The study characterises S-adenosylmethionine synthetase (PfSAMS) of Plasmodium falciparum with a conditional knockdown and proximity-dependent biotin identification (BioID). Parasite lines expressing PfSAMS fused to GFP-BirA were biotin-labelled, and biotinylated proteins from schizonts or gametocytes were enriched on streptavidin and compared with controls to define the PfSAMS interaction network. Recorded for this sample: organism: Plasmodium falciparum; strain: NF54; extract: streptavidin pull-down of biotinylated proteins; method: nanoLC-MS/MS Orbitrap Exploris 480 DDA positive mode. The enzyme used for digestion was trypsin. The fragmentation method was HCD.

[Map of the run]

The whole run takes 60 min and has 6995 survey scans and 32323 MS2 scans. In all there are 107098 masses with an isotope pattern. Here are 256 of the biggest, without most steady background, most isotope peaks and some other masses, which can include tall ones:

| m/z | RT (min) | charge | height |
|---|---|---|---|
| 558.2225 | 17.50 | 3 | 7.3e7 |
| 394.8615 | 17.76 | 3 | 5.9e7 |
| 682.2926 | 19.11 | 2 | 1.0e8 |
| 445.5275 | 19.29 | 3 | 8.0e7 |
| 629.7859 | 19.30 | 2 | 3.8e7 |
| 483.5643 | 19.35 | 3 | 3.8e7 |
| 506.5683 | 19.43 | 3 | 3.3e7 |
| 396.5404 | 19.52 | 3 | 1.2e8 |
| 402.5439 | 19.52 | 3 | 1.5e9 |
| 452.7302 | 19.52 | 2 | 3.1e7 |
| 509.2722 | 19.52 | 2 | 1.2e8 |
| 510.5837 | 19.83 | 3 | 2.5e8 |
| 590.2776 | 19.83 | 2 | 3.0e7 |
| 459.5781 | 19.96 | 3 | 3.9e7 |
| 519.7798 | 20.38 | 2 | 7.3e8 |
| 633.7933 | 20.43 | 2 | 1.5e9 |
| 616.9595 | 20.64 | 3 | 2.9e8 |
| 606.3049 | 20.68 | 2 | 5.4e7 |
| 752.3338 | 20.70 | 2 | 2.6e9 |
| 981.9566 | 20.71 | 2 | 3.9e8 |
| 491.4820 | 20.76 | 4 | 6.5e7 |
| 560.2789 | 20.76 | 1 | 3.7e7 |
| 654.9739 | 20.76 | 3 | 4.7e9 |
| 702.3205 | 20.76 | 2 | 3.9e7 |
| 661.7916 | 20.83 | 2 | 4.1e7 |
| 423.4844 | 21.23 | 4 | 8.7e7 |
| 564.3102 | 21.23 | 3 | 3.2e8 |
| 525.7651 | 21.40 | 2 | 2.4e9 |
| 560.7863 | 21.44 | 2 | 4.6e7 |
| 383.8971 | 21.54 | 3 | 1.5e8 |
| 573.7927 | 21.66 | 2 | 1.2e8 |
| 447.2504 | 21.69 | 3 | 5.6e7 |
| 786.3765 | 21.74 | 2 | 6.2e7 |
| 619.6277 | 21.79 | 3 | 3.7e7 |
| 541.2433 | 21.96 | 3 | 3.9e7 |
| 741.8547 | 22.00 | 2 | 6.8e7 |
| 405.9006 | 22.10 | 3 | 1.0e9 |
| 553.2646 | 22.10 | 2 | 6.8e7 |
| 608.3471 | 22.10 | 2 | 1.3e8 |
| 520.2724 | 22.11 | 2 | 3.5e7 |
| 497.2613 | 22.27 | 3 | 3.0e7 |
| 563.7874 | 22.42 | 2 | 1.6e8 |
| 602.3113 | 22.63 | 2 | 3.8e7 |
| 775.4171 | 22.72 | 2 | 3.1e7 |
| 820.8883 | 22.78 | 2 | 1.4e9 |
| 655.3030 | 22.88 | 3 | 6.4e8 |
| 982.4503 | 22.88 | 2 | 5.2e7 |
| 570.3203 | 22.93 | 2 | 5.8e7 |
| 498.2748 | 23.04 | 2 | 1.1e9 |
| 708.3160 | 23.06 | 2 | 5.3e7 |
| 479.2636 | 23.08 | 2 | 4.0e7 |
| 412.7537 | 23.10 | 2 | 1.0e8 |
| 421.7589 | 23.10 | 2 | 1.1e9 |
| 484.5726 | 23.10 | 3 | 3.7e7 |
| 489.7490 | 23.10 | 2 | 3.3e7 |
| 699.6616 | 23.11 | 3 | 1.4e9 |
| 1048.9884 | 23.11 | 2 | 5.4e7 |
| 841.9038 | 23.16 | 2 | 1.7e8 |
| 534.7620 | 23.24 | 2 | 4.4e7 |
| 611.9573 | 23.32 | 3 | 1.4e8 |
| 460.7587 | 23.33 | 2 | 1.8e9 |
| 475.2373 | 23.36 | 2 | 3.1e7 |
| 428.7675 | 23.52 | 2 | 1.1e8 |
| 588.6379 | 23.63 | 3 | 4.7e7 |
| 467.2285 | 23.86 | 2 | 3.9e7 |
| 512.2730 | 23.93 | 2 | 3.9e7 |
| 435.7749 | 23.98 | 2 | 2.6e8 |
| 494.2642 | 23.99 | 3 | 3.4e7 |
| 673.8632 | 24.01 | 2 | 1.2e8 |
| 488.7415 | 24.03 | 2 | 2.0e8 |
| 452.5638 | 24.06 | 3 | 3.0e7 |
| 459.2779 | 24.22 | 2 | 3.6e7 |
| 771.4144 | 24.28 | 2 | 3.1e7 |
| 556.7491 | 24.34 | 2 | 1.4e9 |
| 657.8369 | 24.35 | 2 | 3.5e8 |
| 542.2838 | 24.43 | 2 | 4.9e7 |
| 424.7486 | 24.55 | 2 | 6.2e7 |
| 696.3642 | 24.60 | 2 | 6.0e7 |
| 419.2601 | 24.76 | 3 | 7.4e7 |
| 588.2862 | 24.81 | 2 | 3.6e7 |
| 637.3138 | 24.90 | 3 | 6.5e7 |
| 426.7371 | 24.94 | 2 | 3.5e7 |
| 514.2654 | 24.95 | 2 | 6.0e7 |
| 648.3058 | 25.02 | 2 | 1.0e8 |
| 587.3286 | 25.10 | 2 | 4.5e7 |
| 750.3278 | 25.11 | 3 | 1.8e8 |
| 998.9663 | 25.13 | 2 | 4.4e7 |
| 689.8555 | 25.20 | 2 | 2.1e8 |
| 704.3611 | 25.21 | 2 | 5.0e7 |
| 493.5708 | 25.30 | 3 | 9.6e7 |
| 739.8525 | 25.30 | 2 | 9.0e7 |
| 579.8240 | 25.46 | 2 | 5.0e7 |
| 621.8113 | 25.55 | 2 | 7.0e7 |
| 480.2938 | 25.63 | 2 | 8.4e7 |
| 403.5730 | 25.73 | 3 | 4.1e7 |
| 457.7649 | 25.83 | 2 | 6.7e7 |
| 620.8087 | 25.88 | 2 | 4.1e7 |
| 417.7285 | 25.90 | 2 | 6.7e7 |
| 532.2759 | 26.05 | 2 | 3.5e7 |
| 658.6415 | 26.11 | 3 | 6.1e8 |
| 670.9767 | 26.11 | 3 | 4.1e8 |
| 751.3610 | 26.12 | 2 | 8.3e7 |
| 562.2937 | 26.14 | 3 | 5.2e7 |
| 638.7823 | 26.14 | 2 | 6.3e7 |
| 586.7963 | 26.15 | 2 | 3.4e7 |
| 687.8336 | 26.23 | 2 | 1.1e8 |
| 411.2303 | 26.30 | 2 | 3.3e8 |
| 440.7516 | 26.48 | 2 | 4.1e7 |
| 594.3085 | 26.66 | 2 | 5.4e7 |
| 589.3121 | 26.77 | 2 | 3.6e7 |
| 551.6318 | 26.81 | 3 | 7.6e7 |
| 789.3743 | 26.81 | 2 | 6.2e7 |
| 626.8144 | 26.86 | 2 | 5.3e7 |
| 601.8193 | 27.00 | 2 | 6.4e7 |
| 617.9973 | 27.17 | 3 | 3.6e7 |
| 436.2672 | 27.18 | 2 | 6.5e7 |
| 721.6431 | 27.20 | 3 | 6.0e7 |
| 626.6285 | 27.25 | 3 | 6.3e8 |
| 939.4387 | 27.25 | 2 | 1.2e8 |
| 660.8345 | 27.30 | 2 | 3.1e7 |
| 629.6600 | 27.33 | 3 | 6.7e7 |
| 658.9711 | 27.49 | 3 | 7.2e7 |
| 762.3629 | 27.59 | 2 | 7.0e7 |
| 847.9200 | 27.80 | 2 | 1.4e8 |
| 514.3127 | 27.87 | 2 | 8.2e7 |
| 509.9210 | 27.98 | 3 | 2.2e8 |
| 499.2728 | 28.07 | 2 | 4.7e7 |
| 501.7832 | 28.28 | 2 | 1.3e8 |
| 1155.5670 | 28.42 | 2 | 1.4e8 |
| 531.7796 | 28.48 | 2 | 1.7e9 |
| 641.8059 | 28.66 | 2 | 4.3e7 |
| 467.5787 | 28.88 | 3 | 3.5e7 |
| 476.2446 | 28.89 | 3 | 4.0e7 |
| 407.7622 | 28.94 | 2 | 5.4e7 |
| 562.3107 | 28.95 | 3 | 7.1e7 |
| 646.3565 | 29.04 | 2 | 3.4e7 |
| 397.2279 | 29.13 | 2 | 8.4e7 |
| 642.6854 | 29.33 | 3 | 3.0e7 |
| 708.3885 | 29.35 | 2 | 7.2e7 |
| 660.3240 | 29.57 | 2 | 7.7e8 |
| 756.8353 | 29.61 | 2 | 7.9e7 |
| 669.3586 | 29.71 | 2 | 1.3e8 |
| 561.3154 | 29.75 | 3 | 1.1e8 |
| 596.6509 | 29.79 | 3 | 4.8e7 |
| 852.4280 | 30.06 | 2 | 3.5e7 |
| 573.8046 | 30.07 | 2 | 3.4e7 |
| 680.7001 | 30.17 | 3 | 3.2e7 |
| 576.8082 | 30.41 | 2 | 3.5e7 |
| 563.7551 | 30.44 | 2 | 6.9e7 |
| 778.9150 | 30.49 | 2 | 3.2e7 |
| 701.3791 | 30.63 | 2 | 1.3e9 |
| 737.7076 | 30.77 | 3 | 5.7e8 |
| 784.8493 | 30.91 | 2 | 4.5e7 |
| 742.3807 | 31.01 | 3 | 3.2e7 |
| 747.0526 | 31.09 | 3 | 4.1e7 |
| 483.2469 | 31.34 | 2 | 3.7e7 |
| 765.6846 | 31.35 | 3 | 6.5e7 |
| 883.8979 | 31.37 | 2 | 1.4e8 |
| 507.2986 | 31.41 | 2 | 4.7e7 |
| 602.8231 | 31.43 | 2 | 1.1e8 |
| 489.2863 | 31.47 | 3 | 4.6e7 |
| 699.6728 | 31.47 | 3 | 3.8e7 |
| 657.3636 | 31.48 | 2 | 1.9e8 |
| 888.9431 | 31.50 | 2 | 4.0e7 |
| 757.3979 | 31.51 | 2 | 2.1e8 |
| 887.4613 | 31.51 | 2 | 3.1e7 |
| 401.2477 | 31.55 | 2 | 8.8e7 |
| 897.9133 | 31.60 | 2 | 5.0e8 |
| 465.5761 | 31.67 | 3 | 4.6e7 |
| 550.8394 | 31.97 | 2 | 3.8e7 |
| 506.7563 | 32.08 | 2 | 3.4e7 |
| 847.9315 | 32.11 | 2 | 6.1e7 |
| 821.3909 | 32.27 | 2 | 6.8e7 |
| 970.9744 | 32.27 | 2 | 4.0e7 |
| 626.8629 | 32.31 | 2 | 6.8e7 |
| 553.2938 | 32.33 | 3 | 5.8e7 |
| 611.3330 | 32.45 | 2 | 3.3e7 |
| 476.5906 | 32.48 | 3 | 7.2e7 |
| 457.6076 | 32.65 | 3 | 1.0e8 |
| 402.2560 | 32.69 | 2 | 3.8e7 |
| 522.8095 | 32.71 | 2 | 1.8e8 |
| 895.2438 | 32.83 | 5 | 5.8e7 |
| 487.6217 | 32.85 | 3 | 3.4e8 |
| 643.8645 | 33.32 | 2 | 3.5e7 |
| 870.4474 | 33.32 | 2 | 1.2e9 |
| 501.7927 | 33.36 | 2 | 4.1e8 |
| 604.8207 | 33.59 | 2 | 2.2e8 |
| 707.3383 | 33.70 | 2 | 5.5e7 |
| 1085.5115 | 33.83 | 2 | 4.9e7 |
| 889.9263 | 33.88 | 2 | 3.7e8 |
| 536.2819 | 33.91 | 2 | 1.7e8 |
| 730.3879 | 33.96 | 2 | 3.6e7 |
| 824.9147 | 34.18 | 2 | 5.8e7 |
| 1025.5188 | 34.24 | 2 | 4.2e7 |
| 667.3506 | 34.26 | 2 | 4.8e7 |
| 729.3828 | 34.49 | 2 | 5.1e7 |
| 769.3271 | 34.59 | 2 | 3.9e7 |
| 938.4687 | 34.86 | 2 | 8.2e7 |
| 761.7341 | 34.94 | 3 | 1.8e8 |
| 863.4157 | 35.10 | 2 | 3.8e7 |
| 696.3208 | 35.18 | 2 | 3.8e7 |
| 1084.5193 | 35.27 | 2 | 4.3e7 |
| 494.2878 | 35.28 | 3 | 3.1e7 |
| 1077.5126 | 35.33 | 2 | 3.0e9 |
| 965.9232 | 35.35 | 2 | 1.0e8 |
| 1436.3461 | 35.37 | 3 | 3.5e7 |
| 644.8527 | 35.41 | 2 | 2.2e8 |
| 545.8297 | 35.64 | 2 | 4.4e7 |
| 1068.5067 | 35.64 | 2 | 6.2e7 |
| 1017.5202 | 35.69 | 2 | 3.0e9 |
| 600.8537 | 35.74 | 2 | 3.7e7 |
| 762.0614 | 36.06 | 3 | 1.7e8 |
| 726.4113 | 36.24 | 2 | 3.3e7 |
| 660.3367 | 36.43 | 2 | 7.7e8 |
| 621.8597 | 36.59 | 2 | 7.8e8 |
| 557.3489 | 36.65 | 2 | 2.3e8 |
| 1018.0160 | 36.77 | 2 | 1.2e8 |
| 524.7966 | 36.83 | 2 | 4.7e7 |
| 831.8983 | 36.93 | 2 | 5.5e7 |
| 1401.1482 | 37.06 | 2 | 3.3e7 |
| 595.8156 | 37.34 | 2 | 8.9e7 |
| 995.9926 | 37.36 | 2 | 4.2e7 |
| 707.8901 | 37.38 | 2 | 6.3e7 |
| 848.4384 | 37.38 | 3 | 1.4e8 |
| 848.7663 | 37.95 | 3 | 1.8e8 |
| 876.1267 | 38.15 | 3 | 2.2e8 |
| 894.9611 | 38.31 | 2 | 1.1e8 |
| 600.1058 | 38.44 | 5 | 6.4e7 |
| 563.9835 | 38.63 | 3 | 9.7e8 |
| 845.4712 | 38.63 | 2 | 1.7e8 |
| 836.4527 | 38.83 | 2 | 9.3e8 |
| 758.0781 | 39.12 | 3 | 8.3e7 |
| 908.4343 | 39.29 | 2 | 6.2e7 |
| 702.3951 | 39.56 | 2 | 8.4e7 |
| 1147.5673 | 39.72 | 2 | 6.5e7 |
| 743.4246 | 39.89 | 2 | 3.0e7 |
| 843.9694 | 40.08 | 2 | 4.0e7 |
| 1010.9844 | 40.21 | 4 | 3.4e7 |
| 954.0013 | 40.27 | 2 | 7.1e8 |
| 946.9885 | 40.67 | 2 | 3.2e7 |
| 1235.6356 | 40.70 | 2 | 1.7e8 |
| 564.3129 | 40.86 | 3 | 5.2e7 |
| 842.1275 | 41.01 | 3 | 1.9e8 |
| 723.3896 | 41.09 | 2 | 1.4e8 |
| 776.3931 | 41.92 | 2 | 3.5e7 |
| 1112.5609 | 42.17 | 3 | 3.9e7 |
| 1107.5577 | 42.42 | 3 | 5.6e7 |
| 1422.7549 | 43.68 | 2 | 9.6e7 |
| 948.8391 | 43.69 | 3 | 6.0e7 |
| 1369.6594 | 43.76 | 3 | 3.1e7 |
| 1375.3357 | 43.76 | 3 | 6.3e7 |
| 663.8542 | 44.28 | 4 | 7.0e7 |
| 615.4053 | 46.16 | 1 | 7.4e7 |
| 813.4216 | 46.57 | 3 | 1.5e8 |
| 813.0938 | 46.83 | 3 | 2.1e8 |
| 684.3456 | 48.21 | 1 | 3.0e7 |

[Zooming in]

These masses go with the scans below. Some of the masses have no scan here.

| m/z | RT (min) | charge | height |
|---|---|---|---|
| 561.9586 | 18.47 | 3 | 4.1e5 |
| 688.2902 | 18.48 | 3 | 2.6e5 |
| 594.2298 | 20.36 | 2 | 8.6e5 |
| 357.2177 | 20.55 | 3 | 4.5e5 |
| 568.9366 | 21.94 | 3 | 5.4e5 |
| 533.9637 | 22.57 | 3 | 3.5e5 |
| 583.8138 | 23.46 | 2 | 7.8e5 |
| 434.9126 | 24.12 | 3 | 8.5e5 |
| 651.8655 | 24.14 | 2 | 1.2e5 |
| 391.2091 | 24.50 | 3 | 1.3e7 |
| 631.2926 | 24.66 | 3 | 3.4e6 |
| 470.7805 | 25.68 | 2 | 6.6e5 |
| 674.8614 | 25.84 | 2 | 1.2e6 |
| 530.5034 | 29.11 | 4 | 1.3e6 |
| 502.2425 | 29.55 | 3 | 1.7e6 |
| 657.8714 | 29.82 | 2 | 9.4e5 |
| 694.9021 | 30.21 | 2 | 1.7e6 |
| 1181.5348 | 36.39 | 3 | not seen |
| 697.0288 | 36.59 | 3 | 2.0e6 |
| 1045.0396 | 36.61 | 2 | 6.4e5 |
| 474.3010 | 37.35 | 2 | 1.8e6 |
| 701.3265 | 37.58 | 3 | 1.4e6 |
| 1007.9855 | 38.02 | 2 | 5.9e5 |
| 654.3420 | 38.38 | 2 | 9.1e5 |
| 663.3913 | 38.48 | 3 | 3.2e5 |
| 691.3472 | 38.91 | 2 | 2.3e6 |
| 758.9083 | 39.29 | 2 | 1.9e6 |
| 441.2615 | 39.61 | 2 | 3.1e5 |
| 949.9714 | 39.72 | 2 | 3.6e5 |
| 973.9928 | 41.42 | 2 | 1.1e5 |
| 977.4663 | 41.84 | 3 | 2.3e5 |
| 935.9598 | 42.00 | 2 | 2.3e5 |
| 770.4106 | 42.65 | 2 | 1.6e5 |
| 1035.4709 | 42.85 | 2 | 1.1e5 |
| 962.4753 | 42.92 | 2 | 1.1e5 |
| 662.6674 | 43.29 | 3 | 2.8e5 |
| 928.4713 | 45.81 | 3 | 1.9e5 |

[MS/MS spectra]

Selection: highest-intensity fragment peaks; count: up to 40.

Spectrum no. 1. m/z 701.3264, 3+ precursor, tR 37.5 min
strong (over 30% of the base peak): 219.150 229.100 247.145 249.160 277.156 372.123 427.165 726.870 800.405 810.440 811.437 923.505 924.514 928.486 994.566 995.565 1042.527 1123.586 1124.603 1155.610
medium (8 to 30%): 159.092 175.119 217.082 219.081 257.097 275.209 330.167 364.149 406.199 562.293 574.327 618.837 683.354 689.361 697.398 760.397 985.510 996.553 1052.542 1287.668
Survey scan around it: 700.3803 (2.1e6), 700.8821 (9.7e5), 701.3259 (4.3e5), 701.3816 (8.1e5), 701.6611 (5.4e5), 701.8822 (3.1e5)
Labelled peaks: [(275.209, "y2 +KK"), (923.505, "y7"), (1052.542, "y8 +E"), (1123.586, "y9 +A"), (562.293, "y9 2+"), (618.837, "y10 2+ +L"), (683.354, "y11 2+ +E"), (726.870, "y12 2+ +S"), (800.405, "y13 2+ +F"), (257.097, "b2 +C(+39.99)L"), (372.123, "b3 +D"), (229.100, "a2"), (330.167, "int(SEL)"), (364.149, "int(FSE)"), (924.514, "y7 iso1")]
Best hit: C(+39.99)LDMFSELAENKENYKK, probability 75% / none of these, probability 25%

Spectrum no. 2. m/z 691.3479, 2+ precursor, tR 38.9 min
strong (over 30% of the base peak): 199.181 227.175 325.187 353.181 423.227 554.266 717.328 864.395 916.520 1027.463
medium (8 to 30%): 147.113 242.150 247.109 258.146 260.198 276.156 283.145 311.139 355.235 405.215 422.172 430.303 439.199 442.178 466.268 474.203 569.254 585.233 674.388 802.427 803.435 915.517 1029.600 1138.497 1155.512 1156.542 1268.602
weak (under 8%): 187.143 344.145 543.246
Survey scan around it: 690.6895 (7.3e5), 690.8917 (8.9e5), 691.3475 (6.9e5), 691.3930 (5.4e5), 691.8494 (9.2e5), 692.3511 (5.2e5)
Labelled peaks: [(147.113, "y1 +K"), (276.156, "y2 +E"), (423.227, "y3 +F"), (554.266, "y4 +M"), (717.328, "y5 +Y"), (864.395, "y6 +F"), (1027.463, "y7 +Y"), (1155.512, "y8 +Q"), (1268.602, "y9 +L"), (227.175, "b2 +IL"), (355.235, "b3 +Q"), (258.146, "y2-H2O"), (405.215, "y3-H2O"), (1138.497, "y8-NH3"), (569.254, "y8-H2O 2+"), (199.181, "a2"), (242.150, "int(LQ)"), (283.145, "int(YF-CO)"), (311.139, "int(YF)"), (439.199, "int(QYF)"), (442.178, "int(FYM)"), (474.203, "int(YFY)")]
Best hit: ILQYFYMFEK, probability 99%

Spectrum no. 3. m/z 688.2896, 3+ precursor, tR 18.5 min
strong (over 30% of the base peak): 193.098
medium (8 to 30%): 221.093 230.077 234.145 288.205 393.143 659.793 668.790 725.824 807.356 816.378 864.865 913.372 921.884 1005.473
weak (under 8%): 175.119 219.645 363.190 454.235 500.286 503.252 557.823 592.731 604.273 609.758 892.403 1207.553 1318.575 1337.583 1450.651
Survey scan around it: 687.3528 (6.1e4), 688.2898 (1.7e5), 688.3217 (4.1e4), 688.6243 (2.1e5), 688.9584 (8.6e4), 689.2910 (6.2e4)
Labelled peaks: [(234.145, "y2 +SK"), (363.190, "y3 +E"), (892.403, "y7"), (1005.473, "y8 +I"), (503.252, "y8 2+"), (1207.553, "y10 +SD"), (604.273, "y10 2+"), (668.790, "y11 2+ +E"), (1450.651, "y12 +N"), (725.824, "y12 2+"), (807.356, "y13 2+ +Y"), (864.865, "y14 2+ +D"), (921.884, "y15 2+ +N"), (221.093, "b2 +GY"), (1318.575, "y11-H2O"), (659.793, "y11-H2O 2+"), (913.372, "y15-NH3 2+"), (193.098, "a2"), (230.077, "int(ND)"), (393.143, "int(YND)")]
Best hit: GYNDYNESDIEREDESK, probability 99%

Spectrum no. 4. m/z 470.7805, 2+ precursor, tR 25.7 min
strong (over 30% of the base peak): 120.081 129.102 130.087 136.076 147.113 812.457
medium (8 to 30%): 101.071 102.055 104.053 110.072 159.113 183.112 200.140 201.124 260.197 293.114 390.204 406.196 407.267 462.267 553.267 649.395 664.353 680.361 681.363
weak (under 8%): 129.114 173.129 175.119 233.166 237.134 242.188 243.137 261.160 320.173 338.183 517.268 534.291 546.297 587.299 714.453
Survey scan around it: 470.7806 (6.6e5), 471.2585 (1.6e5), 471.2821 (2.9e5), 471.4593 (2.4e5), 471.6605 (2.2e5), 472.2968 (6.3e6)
Labelled peaks: [(147.113, "y1 +K"), (260.197, "y2 +I"), (407.267, "y3 +F"), (649.395, "y5 +EL"), (812.457, "y6 +Y"), (534.291, "b4"), (681.363, "b5 +F"), (129.102, "y1-H2O"), (130.087, "y1-NH3"), (242.188, "y2-H2O"), (517.268, "b4-NH3"), (462.267, "precursor-NH3 2+"), (233.166, "int(LF-CO)"), (261.160, "int(LF)"), (293.114, "int(YE)"), (390.204, "int(ELF)"), (406.196, "int(YEL)"), (553.267, "int(YELF)"), (102.055, "immonium E"), (120.081, "immonium F"), (136.076, "immonium Y")]
Best hit: KYELFIK, probability 98%

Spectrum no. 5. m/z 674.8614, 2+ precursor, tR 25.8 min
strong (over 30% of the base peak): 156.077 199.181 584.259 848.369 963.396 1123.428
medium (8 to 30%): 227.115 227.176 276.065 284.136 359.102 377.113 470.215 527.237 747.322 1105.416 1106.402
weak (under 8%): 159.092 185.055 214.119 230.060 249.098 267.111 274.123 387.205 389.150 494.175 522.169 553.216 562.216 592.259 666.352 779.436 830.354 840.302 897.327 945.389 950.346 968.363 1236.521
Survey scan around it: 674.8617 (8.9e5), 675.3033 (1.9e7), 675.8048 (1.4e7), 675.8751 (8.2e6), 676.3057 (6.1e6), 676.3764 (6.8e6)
Labelled peaks: [(666.352, "y5"), (779.436, "y6 +I"), (214.119, "b2 +VN")]
Best hit: VNNEIILYNEK, probability 90%

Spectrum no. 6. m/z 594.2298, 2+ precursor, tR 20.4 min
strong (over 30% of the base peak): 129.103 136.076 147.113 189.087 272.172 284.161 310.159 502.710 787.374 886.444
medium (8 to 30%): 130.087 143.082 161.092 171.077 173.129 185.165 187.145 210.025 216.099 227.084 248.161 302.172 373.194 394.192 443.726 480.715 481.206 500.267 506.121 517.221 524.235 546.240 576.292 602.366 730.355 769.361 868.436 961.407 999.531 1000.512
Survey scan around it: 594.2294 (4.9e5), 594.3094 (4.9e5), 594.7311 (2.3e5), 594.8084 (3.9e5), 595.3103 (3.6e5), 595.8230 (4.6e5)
Labelled peaks: [(147.113, "y1 +K"), (129.103, "y1-H2O"), (130.087, "y1-NH3"), (136.076, "immonium Y")]
Best hit: KC(+57.02)YDDDDEK, probability 30% / none of these, probability 70%

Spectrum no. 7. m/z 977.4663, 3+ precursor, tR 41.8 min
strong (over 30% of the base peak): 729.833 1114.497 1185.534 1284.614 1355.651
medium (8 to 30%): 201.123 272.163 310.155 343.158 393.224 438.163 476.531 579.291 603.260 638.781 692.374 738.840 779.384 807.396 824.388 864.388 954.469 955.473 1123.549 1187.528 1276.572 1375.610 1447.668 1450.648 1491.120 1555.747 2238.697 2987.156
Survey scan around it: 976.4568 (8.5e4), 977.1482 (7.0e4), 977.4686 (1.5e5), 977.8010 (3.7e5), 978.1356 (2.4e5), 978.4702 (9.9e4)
Labelled peaks: [(393.224, "y3 +FAR"), (579.291, "y5 +GE"), (692.374, "y6 +I"), (807.396, "y7 +D"), (954.469, "y8 +F"), (1114.497, "y9 +C(+57.02)"), (1185.534, "y10 +A"), (1284.614, "y11 +V"), (1355.651, "y12 +A"), (1555.747, "y14 +TV"), (603.260, "b11 2+"), (1276.572, "b12 +A"), (638.781, "b12 2+"), (1375.610, "b13 +V"), (738.840, "b14 2+ +T"), (1187.528, "b11-H2O"), (729.833, "b14-H2O 2+"), (201.123, "int(VT)"), (272.163, "int(AVT)")]
Best hit: SETGESKEEIDAVTVAVAC(+57.02)FDIGEFAR, probability 99%

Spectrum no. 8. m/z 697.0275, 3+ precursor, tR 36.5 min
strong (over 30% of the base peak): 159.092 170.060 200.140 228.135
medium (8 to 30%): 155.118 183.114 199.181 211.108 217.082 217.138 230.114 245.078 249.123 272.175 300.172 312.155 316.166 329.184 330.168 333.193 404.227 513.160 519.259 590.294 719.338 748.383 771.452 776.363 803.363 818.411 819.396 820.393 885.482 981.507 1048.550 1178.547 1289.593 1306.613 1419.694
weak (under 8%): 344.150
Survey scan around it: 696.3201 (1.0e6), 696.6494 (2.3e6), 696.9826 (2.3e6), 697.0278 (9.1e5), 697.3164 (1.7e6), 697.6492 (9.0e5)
Labelled peaks: [(748.383, "y6"), (1178.547, "y10"), (1306.613, "y11 +Q"), (1419.694, "y12 +L"), (228.135, "b2 +NI"), (1289.593, "y11-NH3"), (211.108, "b2-NH3"), (200.140, "a2"), (312.155, "int(IDT-H2O)"), (329.184, "int(LQS)"), (330.168, "int(IDT)")]
Best hit: NIIDTILQSDDITDEQKK, probability 90%

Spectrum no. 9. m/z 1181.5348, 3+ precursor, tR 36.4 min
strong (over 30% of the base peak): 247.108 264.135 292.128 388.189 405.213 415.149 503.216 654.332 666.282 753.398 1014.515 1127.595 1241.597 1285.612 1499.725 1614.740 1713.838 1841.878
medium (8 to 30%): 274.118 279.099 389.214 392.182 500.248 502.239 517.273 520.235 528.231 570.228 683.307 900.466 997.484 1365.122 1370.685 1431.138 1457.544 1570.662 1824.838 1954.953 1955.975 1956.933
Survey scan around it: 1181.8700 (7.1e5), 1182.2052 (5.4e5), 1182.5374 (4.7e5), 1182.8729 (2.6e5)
Labelled peaks: [(389.214, "y3 +NQK"), (517.273, "y4 +Q"), (654.332, "y5 +H"), (753.398, "y6 +V"), (900.466, "y7 +F"), (1014.515, "y8 +N"), (1127.595, "y9 +I"), (1370.685, "y11 +NE"), (1499.725, "y12 +E"), (1614.740, "y13 +D"), (1713.838, "y14 +V"), (1841.878, "y15 +Q"), (1954.953, "y16 +L"), (1241.597, "y21 2+"), (1365.122, "y23 2+ +C(+57.02)S"), (292.128, "b2 +QY"), (405.213, "b3 +I"), (520.235, "b4 +D"), (683.307, "b5 +Y"), (500.248, "y4-NH3"), (997.484, "y8-NH3"), (1824.838, "y15-NH3"), (274.118, "b2-H2O"), (388.189, "b3-NH3"), (502.239, "b4-H2O"), (503.216, "b4-NH3"), (666.282, "b5-NH3"), (1457.544, "b12-H2O"), (264.135, "a2"), (279.099, "int(DY)"), (392.182, "int(YID)"), (415.149, "int(PDSD)"), (528.231, "int(PDSDI)")]
Best hit: QYIDYMC(+57.02)SPDSDILQVDENEINFVHQNQK, probability 99%

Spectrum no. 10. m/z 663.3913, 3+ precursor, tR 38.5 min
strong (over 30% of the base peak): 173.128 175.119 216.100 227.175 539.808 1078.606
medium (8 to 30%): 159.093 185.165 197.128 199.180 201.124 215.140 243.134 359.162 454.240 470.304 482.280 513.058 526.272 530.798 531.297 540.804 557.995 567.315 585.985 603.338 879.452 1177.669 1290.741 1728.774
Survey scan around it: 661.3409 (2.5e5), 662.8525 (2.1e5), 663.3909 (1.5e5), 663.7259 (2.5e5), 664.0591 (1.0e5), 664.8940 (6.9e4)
Labelled peaks: [(526.272, "y4"), (1078.606, "y9"), (539.808, "y9 2+"), (1177.669, "y10 +V"), (1290.741, "y11 +I"), (201.124, "b2 +LS"), (482.280, "y8-H2O 2+"), (530.798, "y9-H2O 2+"), (531.297, "y9-NH3 2+"), (567.315, "b6-H2O"), (173.128, "a2"), (197.128, "int(VP)"), (199.180, "int(LI-CO)"), (215.140, "int(TL)"), (227.175, "int(LI)")]
Best hit: LSN(+0.98)GVLIIVPQTLIHNQK, probability 90%

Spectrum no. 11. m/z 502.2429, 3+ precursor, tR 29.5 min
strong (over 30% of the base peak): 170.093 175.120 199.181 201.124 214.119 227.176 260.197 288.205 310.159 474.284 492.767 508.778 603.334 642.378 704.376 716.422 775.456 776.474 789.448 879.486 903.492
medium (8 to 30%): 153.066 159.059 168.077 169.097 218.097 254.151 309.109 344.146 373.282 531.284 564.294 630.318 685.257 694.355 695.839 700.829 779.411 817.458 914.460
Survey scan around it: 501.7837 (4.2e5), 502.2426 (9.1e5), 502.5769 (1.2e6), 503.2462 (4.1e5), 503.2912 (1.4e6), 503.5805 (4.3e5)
Labelled peaks: [(260.197, "y2 +LK"), (373.282, "y3 +I"), (603.334, "y5 +DD"), (716.422, "y6 +I"), (879.486, "y7 +Y"), (508.778, "y8 2+ +H"), (630.318, "y10 2+ +NE"), (695.839, "y11 2+ +M"), (564.294, "y9-H2O 2+"), (218.097, "a2"), (344.146, "int(IDD)")]
Best hit: NMNEHYIDDILK, probability 99%

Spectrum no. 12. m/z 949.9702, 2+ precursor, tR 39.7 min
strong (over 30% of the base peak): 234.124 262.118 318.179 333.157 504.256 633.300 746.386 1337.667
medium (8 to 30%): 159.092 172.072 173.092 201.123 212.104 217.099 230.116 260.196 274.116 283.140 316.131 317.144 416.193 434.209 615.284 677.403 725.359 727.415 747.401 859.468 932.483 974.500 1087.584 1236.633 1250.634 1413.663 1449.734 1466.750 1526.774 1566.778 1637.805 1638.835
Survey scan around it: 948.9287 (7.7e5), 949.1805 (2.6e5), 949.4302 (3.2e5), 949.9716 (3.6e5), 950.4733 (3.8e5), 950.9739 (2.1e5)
Labelled peaks: [(318.179, "y3 +GNK"), (504.256, "y4 +W"), (633.300, "y5 +E"), (746.386, "y6 +I"), (859.468, "y7 +I"), (974.500, "y8 +D"), (1087.584, "y9 +I"), (1250.634, "y10 +Y"), (1337.667, "y11 +S"), (1566.778, "y13 +TQ"), (1637.805, "y14 +A"), (262.118, "b2 +NF"), (333.157, "b3 +A"), (434.209, "b4 +T"), (615.284, "y5-H2O"), (316.131, "b3-NH3"), (416.193, "b4-H2O"), (234.124, "a2"), (172.072, "int(GN)"), (173.092, "int(AT)"), (212.104, "int(TQ-H2O)"), (230.116, "int(TQ)"), (317.144, "int(TQS)"), (159.092, "immonium W")]
Best hit: NFATQSYIDIIEWGNK, probability 99%

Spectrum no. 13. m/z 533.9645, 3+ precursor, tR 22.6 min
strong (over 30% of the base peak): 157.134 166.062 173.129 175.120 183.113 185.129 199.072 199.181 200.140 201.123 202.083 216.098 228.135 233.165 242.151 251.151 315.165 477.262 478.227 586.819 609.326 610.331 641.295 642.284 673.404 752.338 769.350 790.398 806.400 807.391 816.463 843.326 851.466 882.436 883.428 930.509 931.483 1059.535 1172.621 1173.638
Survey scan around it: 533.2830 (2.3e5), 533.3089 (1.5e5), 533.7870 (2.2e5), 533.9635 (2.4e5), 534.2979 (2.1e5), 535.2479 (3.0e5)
Labelled peaks: [(673.404, "y6"), (930.509, "y8 +EQ"), (1059.535, "y9 +E"), (1172.621, "y10 +L"), (586.819, "y10 2+"), (228.135, "b2 +IN"), (315.165, "b3 +S"), (200.140, "a2")]
Best hit: INSLLEEQNGLNKK, probability 90%

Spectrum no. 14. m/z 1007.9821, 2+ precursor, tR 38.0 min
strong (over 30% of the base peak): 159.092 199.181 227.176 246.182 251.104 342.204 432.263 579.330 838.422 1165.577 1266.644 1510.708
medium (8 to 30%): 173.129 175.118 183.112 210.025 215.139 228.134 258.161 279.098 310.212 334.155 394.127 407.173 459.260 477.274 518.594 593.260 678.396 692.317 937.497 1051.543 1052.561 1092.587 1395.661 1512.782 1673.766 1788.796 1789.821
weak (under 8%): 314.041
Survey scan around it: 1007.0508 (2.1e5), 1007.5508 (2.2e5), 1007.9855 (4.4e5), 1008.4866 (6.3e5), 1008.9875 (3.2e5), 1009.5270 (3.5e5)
Labelled peaks: [(246.182, "y2 +VK"), (432.263, "y3 +W"), (579.330, "y4 +F"), (678.396, "y5 +V"), (838.422, "y6 +C(+57.02)"), (937.497, "y7 +V"), (1051.543, "y8 +N"), (1165.577, "y9 +N"), (1266.644, "y10 +T"), (1395.661, "y11 +E"), (1510.708, "y12 +D"), (1673.766, "y13 +Y"), (1788.796, "y14 +D"), (227.176, "b2 +LL"), (342.204, "b3 +D"), (199.181, "a2"), (251.104, "int(DY-CO)"), (279.098, "int(DY)"), (334.155, "int(FW)"), (394.127, "int(DYD)"), (407.173, "int(C(+57.02)VF)"), (159.092, "immonium W")]
Best hit: LLDYDETNNVC(+57.02)VFWVK, probability 99%

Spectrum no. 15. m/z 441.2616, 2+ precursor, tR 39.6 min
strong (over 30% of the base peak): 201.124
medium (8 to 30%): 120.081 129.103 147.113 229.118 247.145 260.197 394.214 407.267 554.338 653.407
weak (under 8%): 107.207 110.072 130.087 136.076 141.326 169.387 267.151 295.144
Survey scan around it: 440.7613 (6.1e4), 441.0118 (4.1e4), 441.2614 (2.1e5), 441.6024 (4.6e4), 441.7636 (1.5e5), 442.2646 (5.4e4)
Labelled peaks: [(147.113, "y1 +K"), (260.197, "y2 +L"), (407.267, "y3 +F"), (554.338, "y4 +F"), (653.407, "y5 +V"), (229.118, "b2 +DL"), (129.103, "y1-H2O"), (130.087, "y1-NH3"), (201.124, "a2"), (247.145, "int(VF)"), (267.151, "int(FF-CO)"), (295.144, "int(FF)"), (394.214, "int(VFF)"), (120.081, "immonium F")]
Best hit: DLVFFLK, probability 99%

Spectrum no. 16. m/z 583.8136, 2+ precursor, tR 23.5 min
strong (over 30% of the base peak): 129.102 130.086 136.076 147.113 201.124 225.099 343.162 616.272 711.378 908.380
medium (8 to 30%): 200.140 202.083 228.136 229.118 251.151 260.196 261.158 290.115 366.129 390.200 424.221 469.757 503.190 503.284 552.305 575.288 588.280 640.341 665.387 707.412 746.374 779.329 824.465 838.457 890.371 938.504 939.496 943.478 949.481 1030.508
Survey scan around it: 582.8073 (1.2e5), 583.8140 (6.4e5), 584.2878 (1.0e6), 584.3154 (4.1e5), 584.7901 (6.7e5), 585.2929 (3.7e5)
Labelled peaks: [(147.113, "y1 +K"), (390.200, "y3 +NE"), (503.284, "y4 +L"), (640.341, "y5 +H"), (711.378, "y6 +A"), (824.465, "y7 +I"), (938.504, "y8 +N"), (469.757, "y8 2+"), (229.118, "b2 +DI"), (343.162, "b3 +N"), (129.102, "y1-H2O"), (130.086, "y1-NH3"), (201.124, "a2"), (200.140, "int(IN-CO)"), (228.136, "int(IN)"), (251.151, "int(HL)")]
Best hit: DINIAHLNEK, probability 99%

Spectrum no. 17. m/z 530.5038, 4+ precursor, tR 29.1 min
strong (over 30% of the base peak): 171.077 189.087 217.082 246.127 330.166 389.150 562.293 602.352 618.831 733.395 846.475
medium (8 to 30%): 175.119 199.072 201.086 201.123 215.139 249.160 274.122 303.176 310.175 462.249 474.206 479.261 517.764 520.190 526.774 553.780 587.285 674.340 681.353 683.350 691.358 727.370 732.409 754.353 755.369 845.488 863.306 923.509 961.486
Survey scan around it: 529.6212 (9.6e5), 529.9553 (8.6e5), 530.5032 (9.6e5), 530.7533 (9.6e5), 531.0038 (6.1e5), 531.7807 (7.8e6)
Labelled peaks: [(681.353, "y5"), (923.509, "y7 +NK"), (462.249, "y7 2+"), (526.774, "y8 2+ +E"), (562.293, "y9 2+ +A"), (618.831, "y10 2+ +L"), (683.350, "y11 2+ +E"), (274.122, "b2 +C(+57.02)L"), (389.150, "b3 +D"), (520.190, "b4 +M"), (517.764, "y8-H2O 2+"), (553.780, "y9-NH3 2+"), (674.340, "y11-H2O 2+"), (246.127, "a2"), (330.166, "int(SEL)")]
Best hit: C(+57.02)LDMFSELAENKENYKK, probability 99%

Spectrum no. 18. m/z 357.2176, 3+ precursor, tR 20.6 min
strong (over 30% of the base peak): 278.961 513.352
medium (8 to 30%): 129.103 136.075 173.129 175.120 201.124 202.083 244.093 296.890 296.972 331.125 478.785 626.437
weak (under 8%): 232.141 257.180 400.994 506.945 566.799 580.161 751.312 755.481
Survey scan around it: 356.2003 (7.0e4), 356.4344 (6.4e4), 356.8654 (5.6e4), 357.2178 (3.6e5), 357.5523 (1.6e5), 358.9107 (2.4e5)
Labelled peaks: [(175.120, "y1 +R"), (513.352, "y4 +PLK"), (257.180, "y4 2+"), (626.437, "y5 +L"), (755.481, "y6 +E"), (478.785, "y8 2+ +SN"), (201.124, "b2 +IS"), (173.129, "a2"), (331.125, "int(SNE)")]
Best hit: ISNELPLKR, probability 99%

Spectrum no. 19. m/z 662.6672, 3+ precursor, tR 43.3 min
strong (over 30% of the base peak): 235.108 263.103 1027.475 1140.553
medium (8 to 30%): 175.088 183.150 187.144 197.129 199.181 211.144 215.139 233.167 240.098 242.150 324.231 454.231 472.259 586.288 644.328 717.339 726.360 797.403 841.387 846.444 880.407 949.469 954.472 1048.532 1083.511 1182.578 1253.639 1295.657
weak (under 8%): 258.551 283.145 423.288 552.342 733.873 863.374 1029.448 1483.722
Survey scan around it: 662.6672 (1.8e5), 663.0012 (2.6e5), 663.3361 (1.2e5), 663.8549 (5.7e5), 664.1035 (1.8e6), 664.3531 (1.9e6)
Labelled peaks: [(472.259, "y4"), (586.288, "y5 +N"), (717.339, "y6 +M"), (880.407, "y7 +Y"), (1027.475, "y8 +F"), (1140.553, "y9 +L"), (1253.639, "y10 +I"), (263.103, "b2 +DF"), (846.444, "b7"), (863.374, "y7-NH3"), (797.403, "y13-NH3 2+"), (235.108, "a2"), (187.144, "int(TI-CO)"), (197.129, "int(TI-H2O)"), (215.139, "int(TI)"), (242.150, "int(LQ)")]
Best hit: DFLQQTILFYMNHSTK, probability 99%

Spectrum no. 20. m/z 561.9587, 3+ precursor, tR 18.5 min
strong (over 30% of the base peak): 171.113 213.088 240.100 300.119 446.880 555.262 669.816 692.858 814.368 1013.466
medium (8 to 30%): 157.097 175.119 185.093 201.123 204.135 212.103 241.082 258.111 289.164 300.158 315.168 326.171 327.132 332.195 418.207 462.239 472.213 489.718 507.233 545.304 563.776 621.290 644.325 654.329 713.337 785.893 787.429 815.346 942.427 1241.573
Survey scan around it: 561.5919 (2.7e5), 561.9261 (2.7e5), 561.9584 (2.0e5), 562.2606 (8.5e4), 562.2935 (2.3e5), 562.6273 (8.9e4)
Labelled peaks: [(204.135, "y2 +GK"), (332.195, "y3 +Q"), (545.304, "y5 +NV"), (787.429, "y7 +EI"), (644.325, "y11 2+"), (692.858, "y12 2+ +P"), (462.239, "y12 3+"), (785.893, "y14 2+ +GE"), (171.113, "b2 +LG"), (300.158, "b3 +E"), (315.168, "y3-NH3")]
Best hit: LGEPEENKEINVQGK, probability 99%

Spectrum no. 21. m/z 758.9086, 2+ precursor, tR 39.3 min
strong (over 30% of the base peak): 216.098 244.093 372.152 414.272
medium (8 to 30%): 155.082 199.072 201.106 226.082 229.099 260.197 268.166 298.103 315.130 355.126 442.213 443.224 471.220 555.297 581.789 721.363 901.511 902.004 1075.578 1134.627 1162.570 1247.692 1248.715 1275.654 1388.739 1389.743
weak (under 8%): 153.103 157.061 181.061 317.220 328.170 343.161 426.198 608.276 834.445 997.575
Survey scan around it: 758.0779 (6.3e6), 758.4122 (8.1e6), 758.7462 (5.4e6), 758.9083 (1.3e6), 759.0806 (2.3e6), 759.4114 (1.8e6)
Labelled peaks: [(260.197, "y2 +LK"), (1075.578, "y9"), (343.161, "b3 +LDN")]
Best hit: LDNVC(+57.02)NSLIDILK, probability 50% / none of these, probability 50%
Likely interfering peptide: NEAGVPMVNLLHNENIIPGIK (3+, m/z 758.08): b2 244.093, b3 315.130, y3 317.220, b4 372.152, y4 414.272, b5 471.220, y10 1134.627, b12 1275.654

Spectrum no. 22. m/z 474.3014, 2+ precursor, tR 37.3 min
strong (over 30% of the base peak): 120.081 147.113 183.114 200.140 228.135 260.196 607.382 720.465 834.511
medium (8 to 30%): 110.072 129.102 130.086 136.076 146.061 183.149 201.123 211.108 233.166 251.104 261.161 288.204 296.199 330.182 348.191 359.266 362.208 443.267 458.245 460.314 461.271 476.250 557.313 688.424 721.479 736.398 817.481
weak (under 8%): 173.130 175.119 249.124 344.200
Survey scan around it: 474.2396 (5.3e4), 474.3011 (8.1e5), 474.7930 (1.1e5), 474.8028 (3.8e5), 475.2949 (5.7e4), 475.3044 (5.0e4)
Labelled peaks: [(147.113, "y1 +K"), (260.196, "y2 +I"), (359.266, "y3 +V"), (460.314, "y4 +T"), (607.382, "y5 +F"), (720.465, "y6 +I"), (834.511, "y7 +N"), (228.135, "b2 +LN"), (129.102, "y1-H2O"), (130.086, "y1-NH3"), (817.481, "y7-NH3"), (211.108, "b2-NH3"), (200.140, "a2"), (173.130, "int(TV-CO)"), (183.114, "int(TV-H2O)"), (201.123, "int(TV)"), (233.166, "int(IF-CO)"), (249.124, "int(FT)"), (261.161, "int(IF)"), (330.182, "int(FTV-H2O)"), (344.200, "int(IFT-H2O)"), (348.191, "int(FTV)"), (362.208, "int(IFT)"), (476.250, "int(NIFT)"), (120.081, "immonium F")]
Best hit: LNIFTVIK, probability 99%

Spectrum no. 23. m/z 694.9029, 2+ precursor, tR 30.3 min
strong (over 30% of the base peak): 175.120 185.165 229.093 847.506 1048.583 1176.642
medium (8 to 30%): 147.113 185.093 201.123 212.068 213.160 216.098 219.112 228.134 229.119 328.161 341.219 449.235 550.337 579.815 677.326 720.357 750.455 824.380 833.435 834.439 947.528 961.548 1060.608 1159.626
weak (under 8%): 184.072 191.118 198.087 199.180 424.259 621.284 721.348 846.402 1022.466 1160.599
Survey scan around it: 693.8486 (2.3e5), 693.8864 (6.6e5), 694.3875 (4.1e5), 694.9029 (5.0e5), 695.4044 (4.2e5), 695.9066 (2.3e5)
Labelled peaks: [(175.120, "y1 +R"), (550.337, "y4 +YVL"), (750.455, "y6 +SL"), (847.506, "y7 +P"), (424.259, "y7 2+"), (961.548, "y8 +N"), (1048.583, "y9 +S"), (1176.642, "y10 +Q"), (213.160, "b2 +IV"), (341.219, "b3 +Q"), (579.815, "y10-H2O 2+"), (185.165, "a2"), (185.093, "int(PS)"), (198.087, "int(QS-H2O)"), (201.123, "int(SL)"), (216.098, "int(QS)"), (228.134, "int(VQ)")]
Best hit: IVQSNPSLYVLR, probability 99%

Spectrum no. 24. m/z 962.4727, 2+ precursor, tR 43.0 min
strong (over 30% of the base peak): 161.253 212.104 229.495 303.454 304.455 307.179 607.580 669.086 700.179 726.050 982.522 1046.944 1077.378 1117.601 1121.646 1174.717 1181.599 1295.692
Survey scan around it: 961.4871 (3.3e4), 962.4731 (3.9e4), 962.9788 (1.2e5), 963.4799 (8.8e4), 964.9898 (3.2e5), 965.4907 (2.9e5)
Labelled peaks: [(982.522, "y8"), (212.104, "b2 +NP"), (307.179, "b3-H2O")]
Best hit: NPLFFYC(+57.02)PGLEYYIK, probability 60% / none of these, probability 40%

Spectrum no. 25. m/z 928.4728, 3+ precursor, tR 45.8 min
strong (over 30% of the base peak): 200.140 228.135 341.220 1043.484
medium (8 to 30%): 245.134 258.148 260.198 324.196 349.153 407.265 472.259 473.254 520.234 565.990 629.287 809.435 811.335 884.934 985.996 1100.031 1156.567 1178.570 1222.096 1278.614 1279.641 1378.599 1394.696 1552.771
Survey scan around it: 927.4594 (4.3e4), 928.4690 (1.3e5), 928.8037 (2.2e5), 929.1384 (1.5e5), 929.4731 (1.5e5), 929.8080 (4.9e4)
Labelled peaks: [(260.198, "y2 +LK"), (407.265, "y3 +F"), (809.435, "y7"), (1394.696, "y12"), (1552.771, "y14 +AS"), (884.934, "y16 2+ +SE"), (1043.484, "y19 2+ +DMA"), (1100.031, "y20 2+ +I"), (1156.567, "y21 2+ +I"), (1222.096, "y22 2+ +M"), (1278.614, "y23 2+ +L"), (228.135, "b2 +NL"), (341.220, "b3 +L"), (472.259, "b4 +M"), (324.196, "b3-NH3"), (200.140, "a2"), (245.134, "int(LM)")]
Best hit: NLLMIIDMASEASDDKNITSDVFLK, probability 90%

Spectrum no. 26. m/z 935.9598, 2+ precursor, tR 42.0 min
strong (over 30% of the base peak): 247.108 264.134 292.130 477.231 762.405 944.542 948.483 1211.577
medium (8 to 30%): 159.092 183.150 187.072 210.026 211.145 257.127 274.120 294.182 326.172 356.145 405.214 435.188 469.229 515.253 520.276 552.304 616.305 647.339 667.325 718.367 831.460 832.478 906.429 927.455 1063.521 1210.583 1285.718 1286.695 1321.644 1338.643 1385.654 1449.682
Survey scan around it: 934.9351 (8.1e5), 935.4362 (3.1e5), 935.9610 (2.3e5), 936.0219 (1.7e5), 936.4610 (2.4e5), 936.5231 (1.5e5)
Labelled peaks: [(294.182, "y2 +FK"), (762.405, "y6"), (948.483, "y7 +W"), (1063.521, "y8 +D"), (1210.583, "y9 +F"), (1338.643, "y10 +Q"), (292.130, "b2 +QY"), (405.214, "b3 +I"), (647.339, "y5-H2O"), (1449.682, "y11-NH3"), (274.120, "b2-H2O"), (264.134, "a2"), (257.127, "int(QQ)"), (356.145, "int(PEE)"), (469.229, "int(PEEL)"), (159.092, "immonium W"), (1211.577, "y9 iso1")]
Best hit: QYIQQFDWPEELFK, probability 99%

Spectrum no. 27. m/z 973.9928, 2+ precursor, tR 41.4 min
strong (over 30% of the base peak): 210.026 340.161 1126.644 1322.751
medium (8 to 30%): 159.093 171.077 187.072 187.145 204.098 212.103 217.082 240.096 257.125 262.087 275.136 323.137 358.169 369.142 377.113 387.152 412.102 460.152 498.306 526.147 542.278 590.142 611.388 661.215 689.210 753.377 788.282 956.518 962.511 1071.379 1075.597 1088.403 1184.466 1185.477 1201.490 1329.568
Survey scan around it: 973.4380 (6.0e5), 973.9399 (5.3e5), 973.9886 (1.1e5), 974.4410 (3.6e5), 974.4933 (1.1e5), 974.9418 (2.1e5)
Labelled peaks: [(498.306, "y4"), (611.388, "y5 +I"), (956.518, "y8 +MDV"), (1322.751, "y12"), (217.082, "b2 +TD"), (377.113, "b3 +C(+57.02)"), (460.152, "b4-H2O")]
Best hit: TDC(+57.02)TFPVGLMDVIHITK, probability 90%

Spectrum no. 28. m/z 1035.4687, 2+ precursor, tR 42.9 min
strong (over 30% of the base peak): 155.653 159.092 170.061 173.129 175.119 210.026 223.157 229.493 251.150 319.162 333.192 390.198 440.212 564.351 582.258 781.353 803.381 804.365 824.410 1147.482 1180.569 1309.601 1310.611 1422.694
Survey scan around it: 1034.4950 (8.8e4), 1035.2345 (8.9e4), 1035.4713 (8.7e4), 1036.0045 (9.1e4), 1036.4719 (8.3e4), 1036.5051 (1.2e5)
Labelled peaks: no assignments
Best hit: unknown

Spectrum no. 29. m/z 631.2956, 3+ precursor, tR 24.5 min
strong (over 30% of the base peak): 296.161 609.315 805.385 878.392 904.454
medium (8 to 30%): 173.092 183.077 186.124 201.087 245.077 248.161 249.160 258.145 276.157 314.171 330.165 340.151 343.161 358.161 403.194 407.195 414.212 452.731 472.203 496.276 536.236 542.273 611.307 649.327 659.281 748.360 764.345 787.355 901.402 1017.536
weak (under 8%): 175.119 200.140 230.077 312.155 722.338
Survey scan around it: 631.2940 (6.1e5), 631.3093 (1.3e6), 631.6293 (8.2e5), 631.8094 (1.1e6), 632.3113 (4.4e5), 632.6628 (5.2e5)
Labelled peaks: [(276.157, "y2 +EK"), (407.195, "y3 +M"), (536.236, "y4 +E"), (649.327, "y5 +I"), (764.345, "y6 +D"), (878.392, "y7 +N"), (414.212, "b3 +YIH"), (542.273, "b4 +Q"), (787.355, "b6 +MN"), (901.402, "b7 +N"), (258.145, "y2-H2O"), (249.160, "a2"), (340.151, "int(DIE-H2O)"), (343.161, "int(IND)"), (358.161, "int(DIE)"), (472.203, "int(NDIE)")]
Best hit: YIHQMNNINDIEMEK, probability 99%

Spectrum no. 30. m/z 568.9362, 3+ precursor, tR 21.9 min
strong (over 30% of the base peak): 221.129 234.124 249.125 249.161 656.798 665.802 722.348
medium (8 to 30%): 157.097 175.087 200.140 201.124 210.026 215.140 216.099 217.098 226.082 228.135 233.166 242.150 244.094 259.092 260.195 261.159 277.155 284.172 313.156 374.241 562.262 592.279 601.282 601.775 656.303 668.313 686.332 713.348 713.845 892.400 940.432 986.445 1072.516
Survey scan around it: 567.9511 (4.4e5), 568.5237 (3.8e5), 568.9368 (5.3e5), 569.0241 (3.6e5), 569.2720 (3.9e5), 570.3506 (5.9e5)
Labelled peaks: [(284.172, "y2 +HK"), (686.332, "y5 +EC(+57.02)L"), (1072.516, "y8 +EEK"), (601.282, "y9 2+ +E"), (665.802, "y10 2+ +E"), (722.348, "y11 2+ +I"), (668.313, "y5-H2O"), (592.279, "y9-H2O 2+"), (656.798, "y10-H2O 2+"), (713.348, "y11-H2O 2+"), (234.124, "a2")]
Best hit: NFIEEEEKEC(+57.02)LHK, probability 99%

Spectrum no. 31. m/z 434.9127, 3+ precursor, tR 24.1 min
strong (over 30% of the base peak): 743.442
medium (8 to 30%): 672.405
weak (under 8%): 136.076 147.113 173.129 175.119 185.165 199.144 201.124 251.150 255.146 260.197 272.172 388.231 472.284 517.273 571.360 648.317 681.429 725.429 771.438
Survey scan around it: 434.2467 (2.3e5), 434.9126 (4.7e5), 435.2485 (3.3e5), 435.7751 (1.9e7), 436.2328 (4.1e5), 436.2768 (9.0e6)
Labelled peaks: [(175.119, "y1 +R"), (388.231, "y3 +VN"), (517.273, "y4 +E"), (648.317, "y5 +M")]
Best hit: KVTVLNMEVNR, probability 90%

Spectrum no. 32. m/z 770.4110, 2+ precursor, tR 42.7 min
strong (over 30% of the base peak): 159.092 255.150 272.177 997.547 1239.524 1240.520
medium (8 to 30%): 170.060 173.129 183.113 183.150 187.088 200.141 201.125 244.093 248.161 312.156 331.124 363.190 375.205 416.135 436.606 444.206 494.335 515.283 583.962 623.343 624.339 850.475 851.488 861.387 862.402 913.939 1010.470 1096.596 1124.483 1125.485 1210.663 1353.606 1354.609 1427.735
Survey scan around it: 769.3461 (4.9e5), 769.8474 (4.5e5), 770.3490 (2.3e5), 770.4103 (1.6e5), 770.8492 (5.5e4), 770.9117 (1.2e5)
Labelled peaks: [(248.161, "y2 +TK"), (363.190, "y3 +D"), (623.343, "y5 +FL"), (850.475, "y7 +NI"), (997.547, "y8 +F"), (1096.596, "y9 +V"), (1210.663, "y10 +N"), (201.125, "b2 +LS"), (444.206, "b4 +EN"), (183.113, "b2-H2O"), (312.156, "b3-H2O"), (173.129, "a2"), (375.205, "int(FNI)")]
Best hit: LSENVFNIFLDTK, probability 99%

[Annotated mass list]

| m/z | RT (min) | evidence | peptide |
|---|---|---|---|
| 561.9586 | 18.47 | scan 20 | LGEPEENKEINVQGK |
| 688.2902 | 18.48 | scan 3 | GYNDYNESDIEREDESK |
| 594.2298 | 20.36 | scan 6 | KC(+57.02)YDDDDEK (only a guess) |
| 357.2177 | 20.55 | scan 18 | ISNELPLKR |
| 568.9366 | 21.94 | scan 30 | NFIEEEEKEC(+57.02)LHK |
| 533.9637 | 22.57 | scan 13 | INSLLEEQNGLNKK |
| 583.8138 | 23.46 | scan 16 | DINIAHLNEK |
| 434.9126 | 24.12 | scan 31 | KVTVLNMEVNR |
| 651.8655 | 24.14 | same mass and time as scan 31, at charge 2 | KVTVLNMEVNR |
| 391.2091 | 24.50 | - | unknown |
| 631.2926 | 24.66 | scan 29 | YIHQMNNINDIEMEK |
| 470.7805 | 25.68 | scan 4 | KYELFIK |
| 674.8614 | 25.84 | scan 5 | VNNEIILYNEK |
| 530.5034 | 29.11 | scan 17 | C(+57.02)LDMFSELAENKENYKK |
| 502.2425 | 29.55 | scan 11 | NMNEHYIDDILK |
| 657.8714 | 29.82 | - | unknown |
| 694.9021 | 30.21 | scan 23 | IVQSNPSLYVLR |
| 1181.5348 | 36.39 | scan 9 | QYIDYMC(+57.02)SPDSDILQVDENEINFVHQNQK |
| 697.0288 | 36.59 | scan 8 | NIIDTILQSDDITDEQKK |
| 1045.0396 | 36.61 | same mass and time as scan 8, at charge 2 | NIIDTILQSDDITDEQKK |
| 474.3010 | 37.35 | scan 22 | LNIFTVIK |
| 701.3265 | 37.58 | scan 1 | C(+39.99)LDMFSELAENKENYKK (uncertain) |
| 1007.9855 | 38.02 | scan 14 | LLDYDETNNVC(+57.02)VFWVK |
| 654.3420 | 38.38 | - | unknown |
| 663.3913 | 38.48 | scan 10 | LSN(+0.98)GVLIIVPQTLIHNQK |
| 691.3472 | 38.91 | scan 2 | ILQYFYMFEK |
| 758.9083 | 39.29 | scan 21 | LDNVC(+57.02)NSLIDILK (only a guess) |
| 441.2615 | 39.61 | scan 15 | DLVFFLK |
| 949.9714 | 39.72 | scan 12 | NFATQSYIDIIEWGNK |
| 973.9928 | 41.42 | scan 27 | TDC(+57.02)TFPVGLMDVIHITK |
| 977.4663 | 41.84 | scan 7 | SETGESKEEIDAVTVAVAC(+57.02)FDIGEFAR |
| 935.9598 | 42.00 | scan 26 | QYIQQFDWPEELFK |
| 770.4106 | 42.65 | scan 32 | LSENVFNIFLDTK |
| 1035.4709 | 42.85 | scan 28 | unknown |
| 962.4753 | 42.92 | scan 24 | NPLFFYC(+57.02)PGLEYYIK (uncertain) |
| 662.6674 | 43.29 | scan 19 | DFLQQTILFYMNHSTK |
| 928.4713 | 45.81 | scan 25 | NLLMIIDMASEASDDKNITSDVFLK |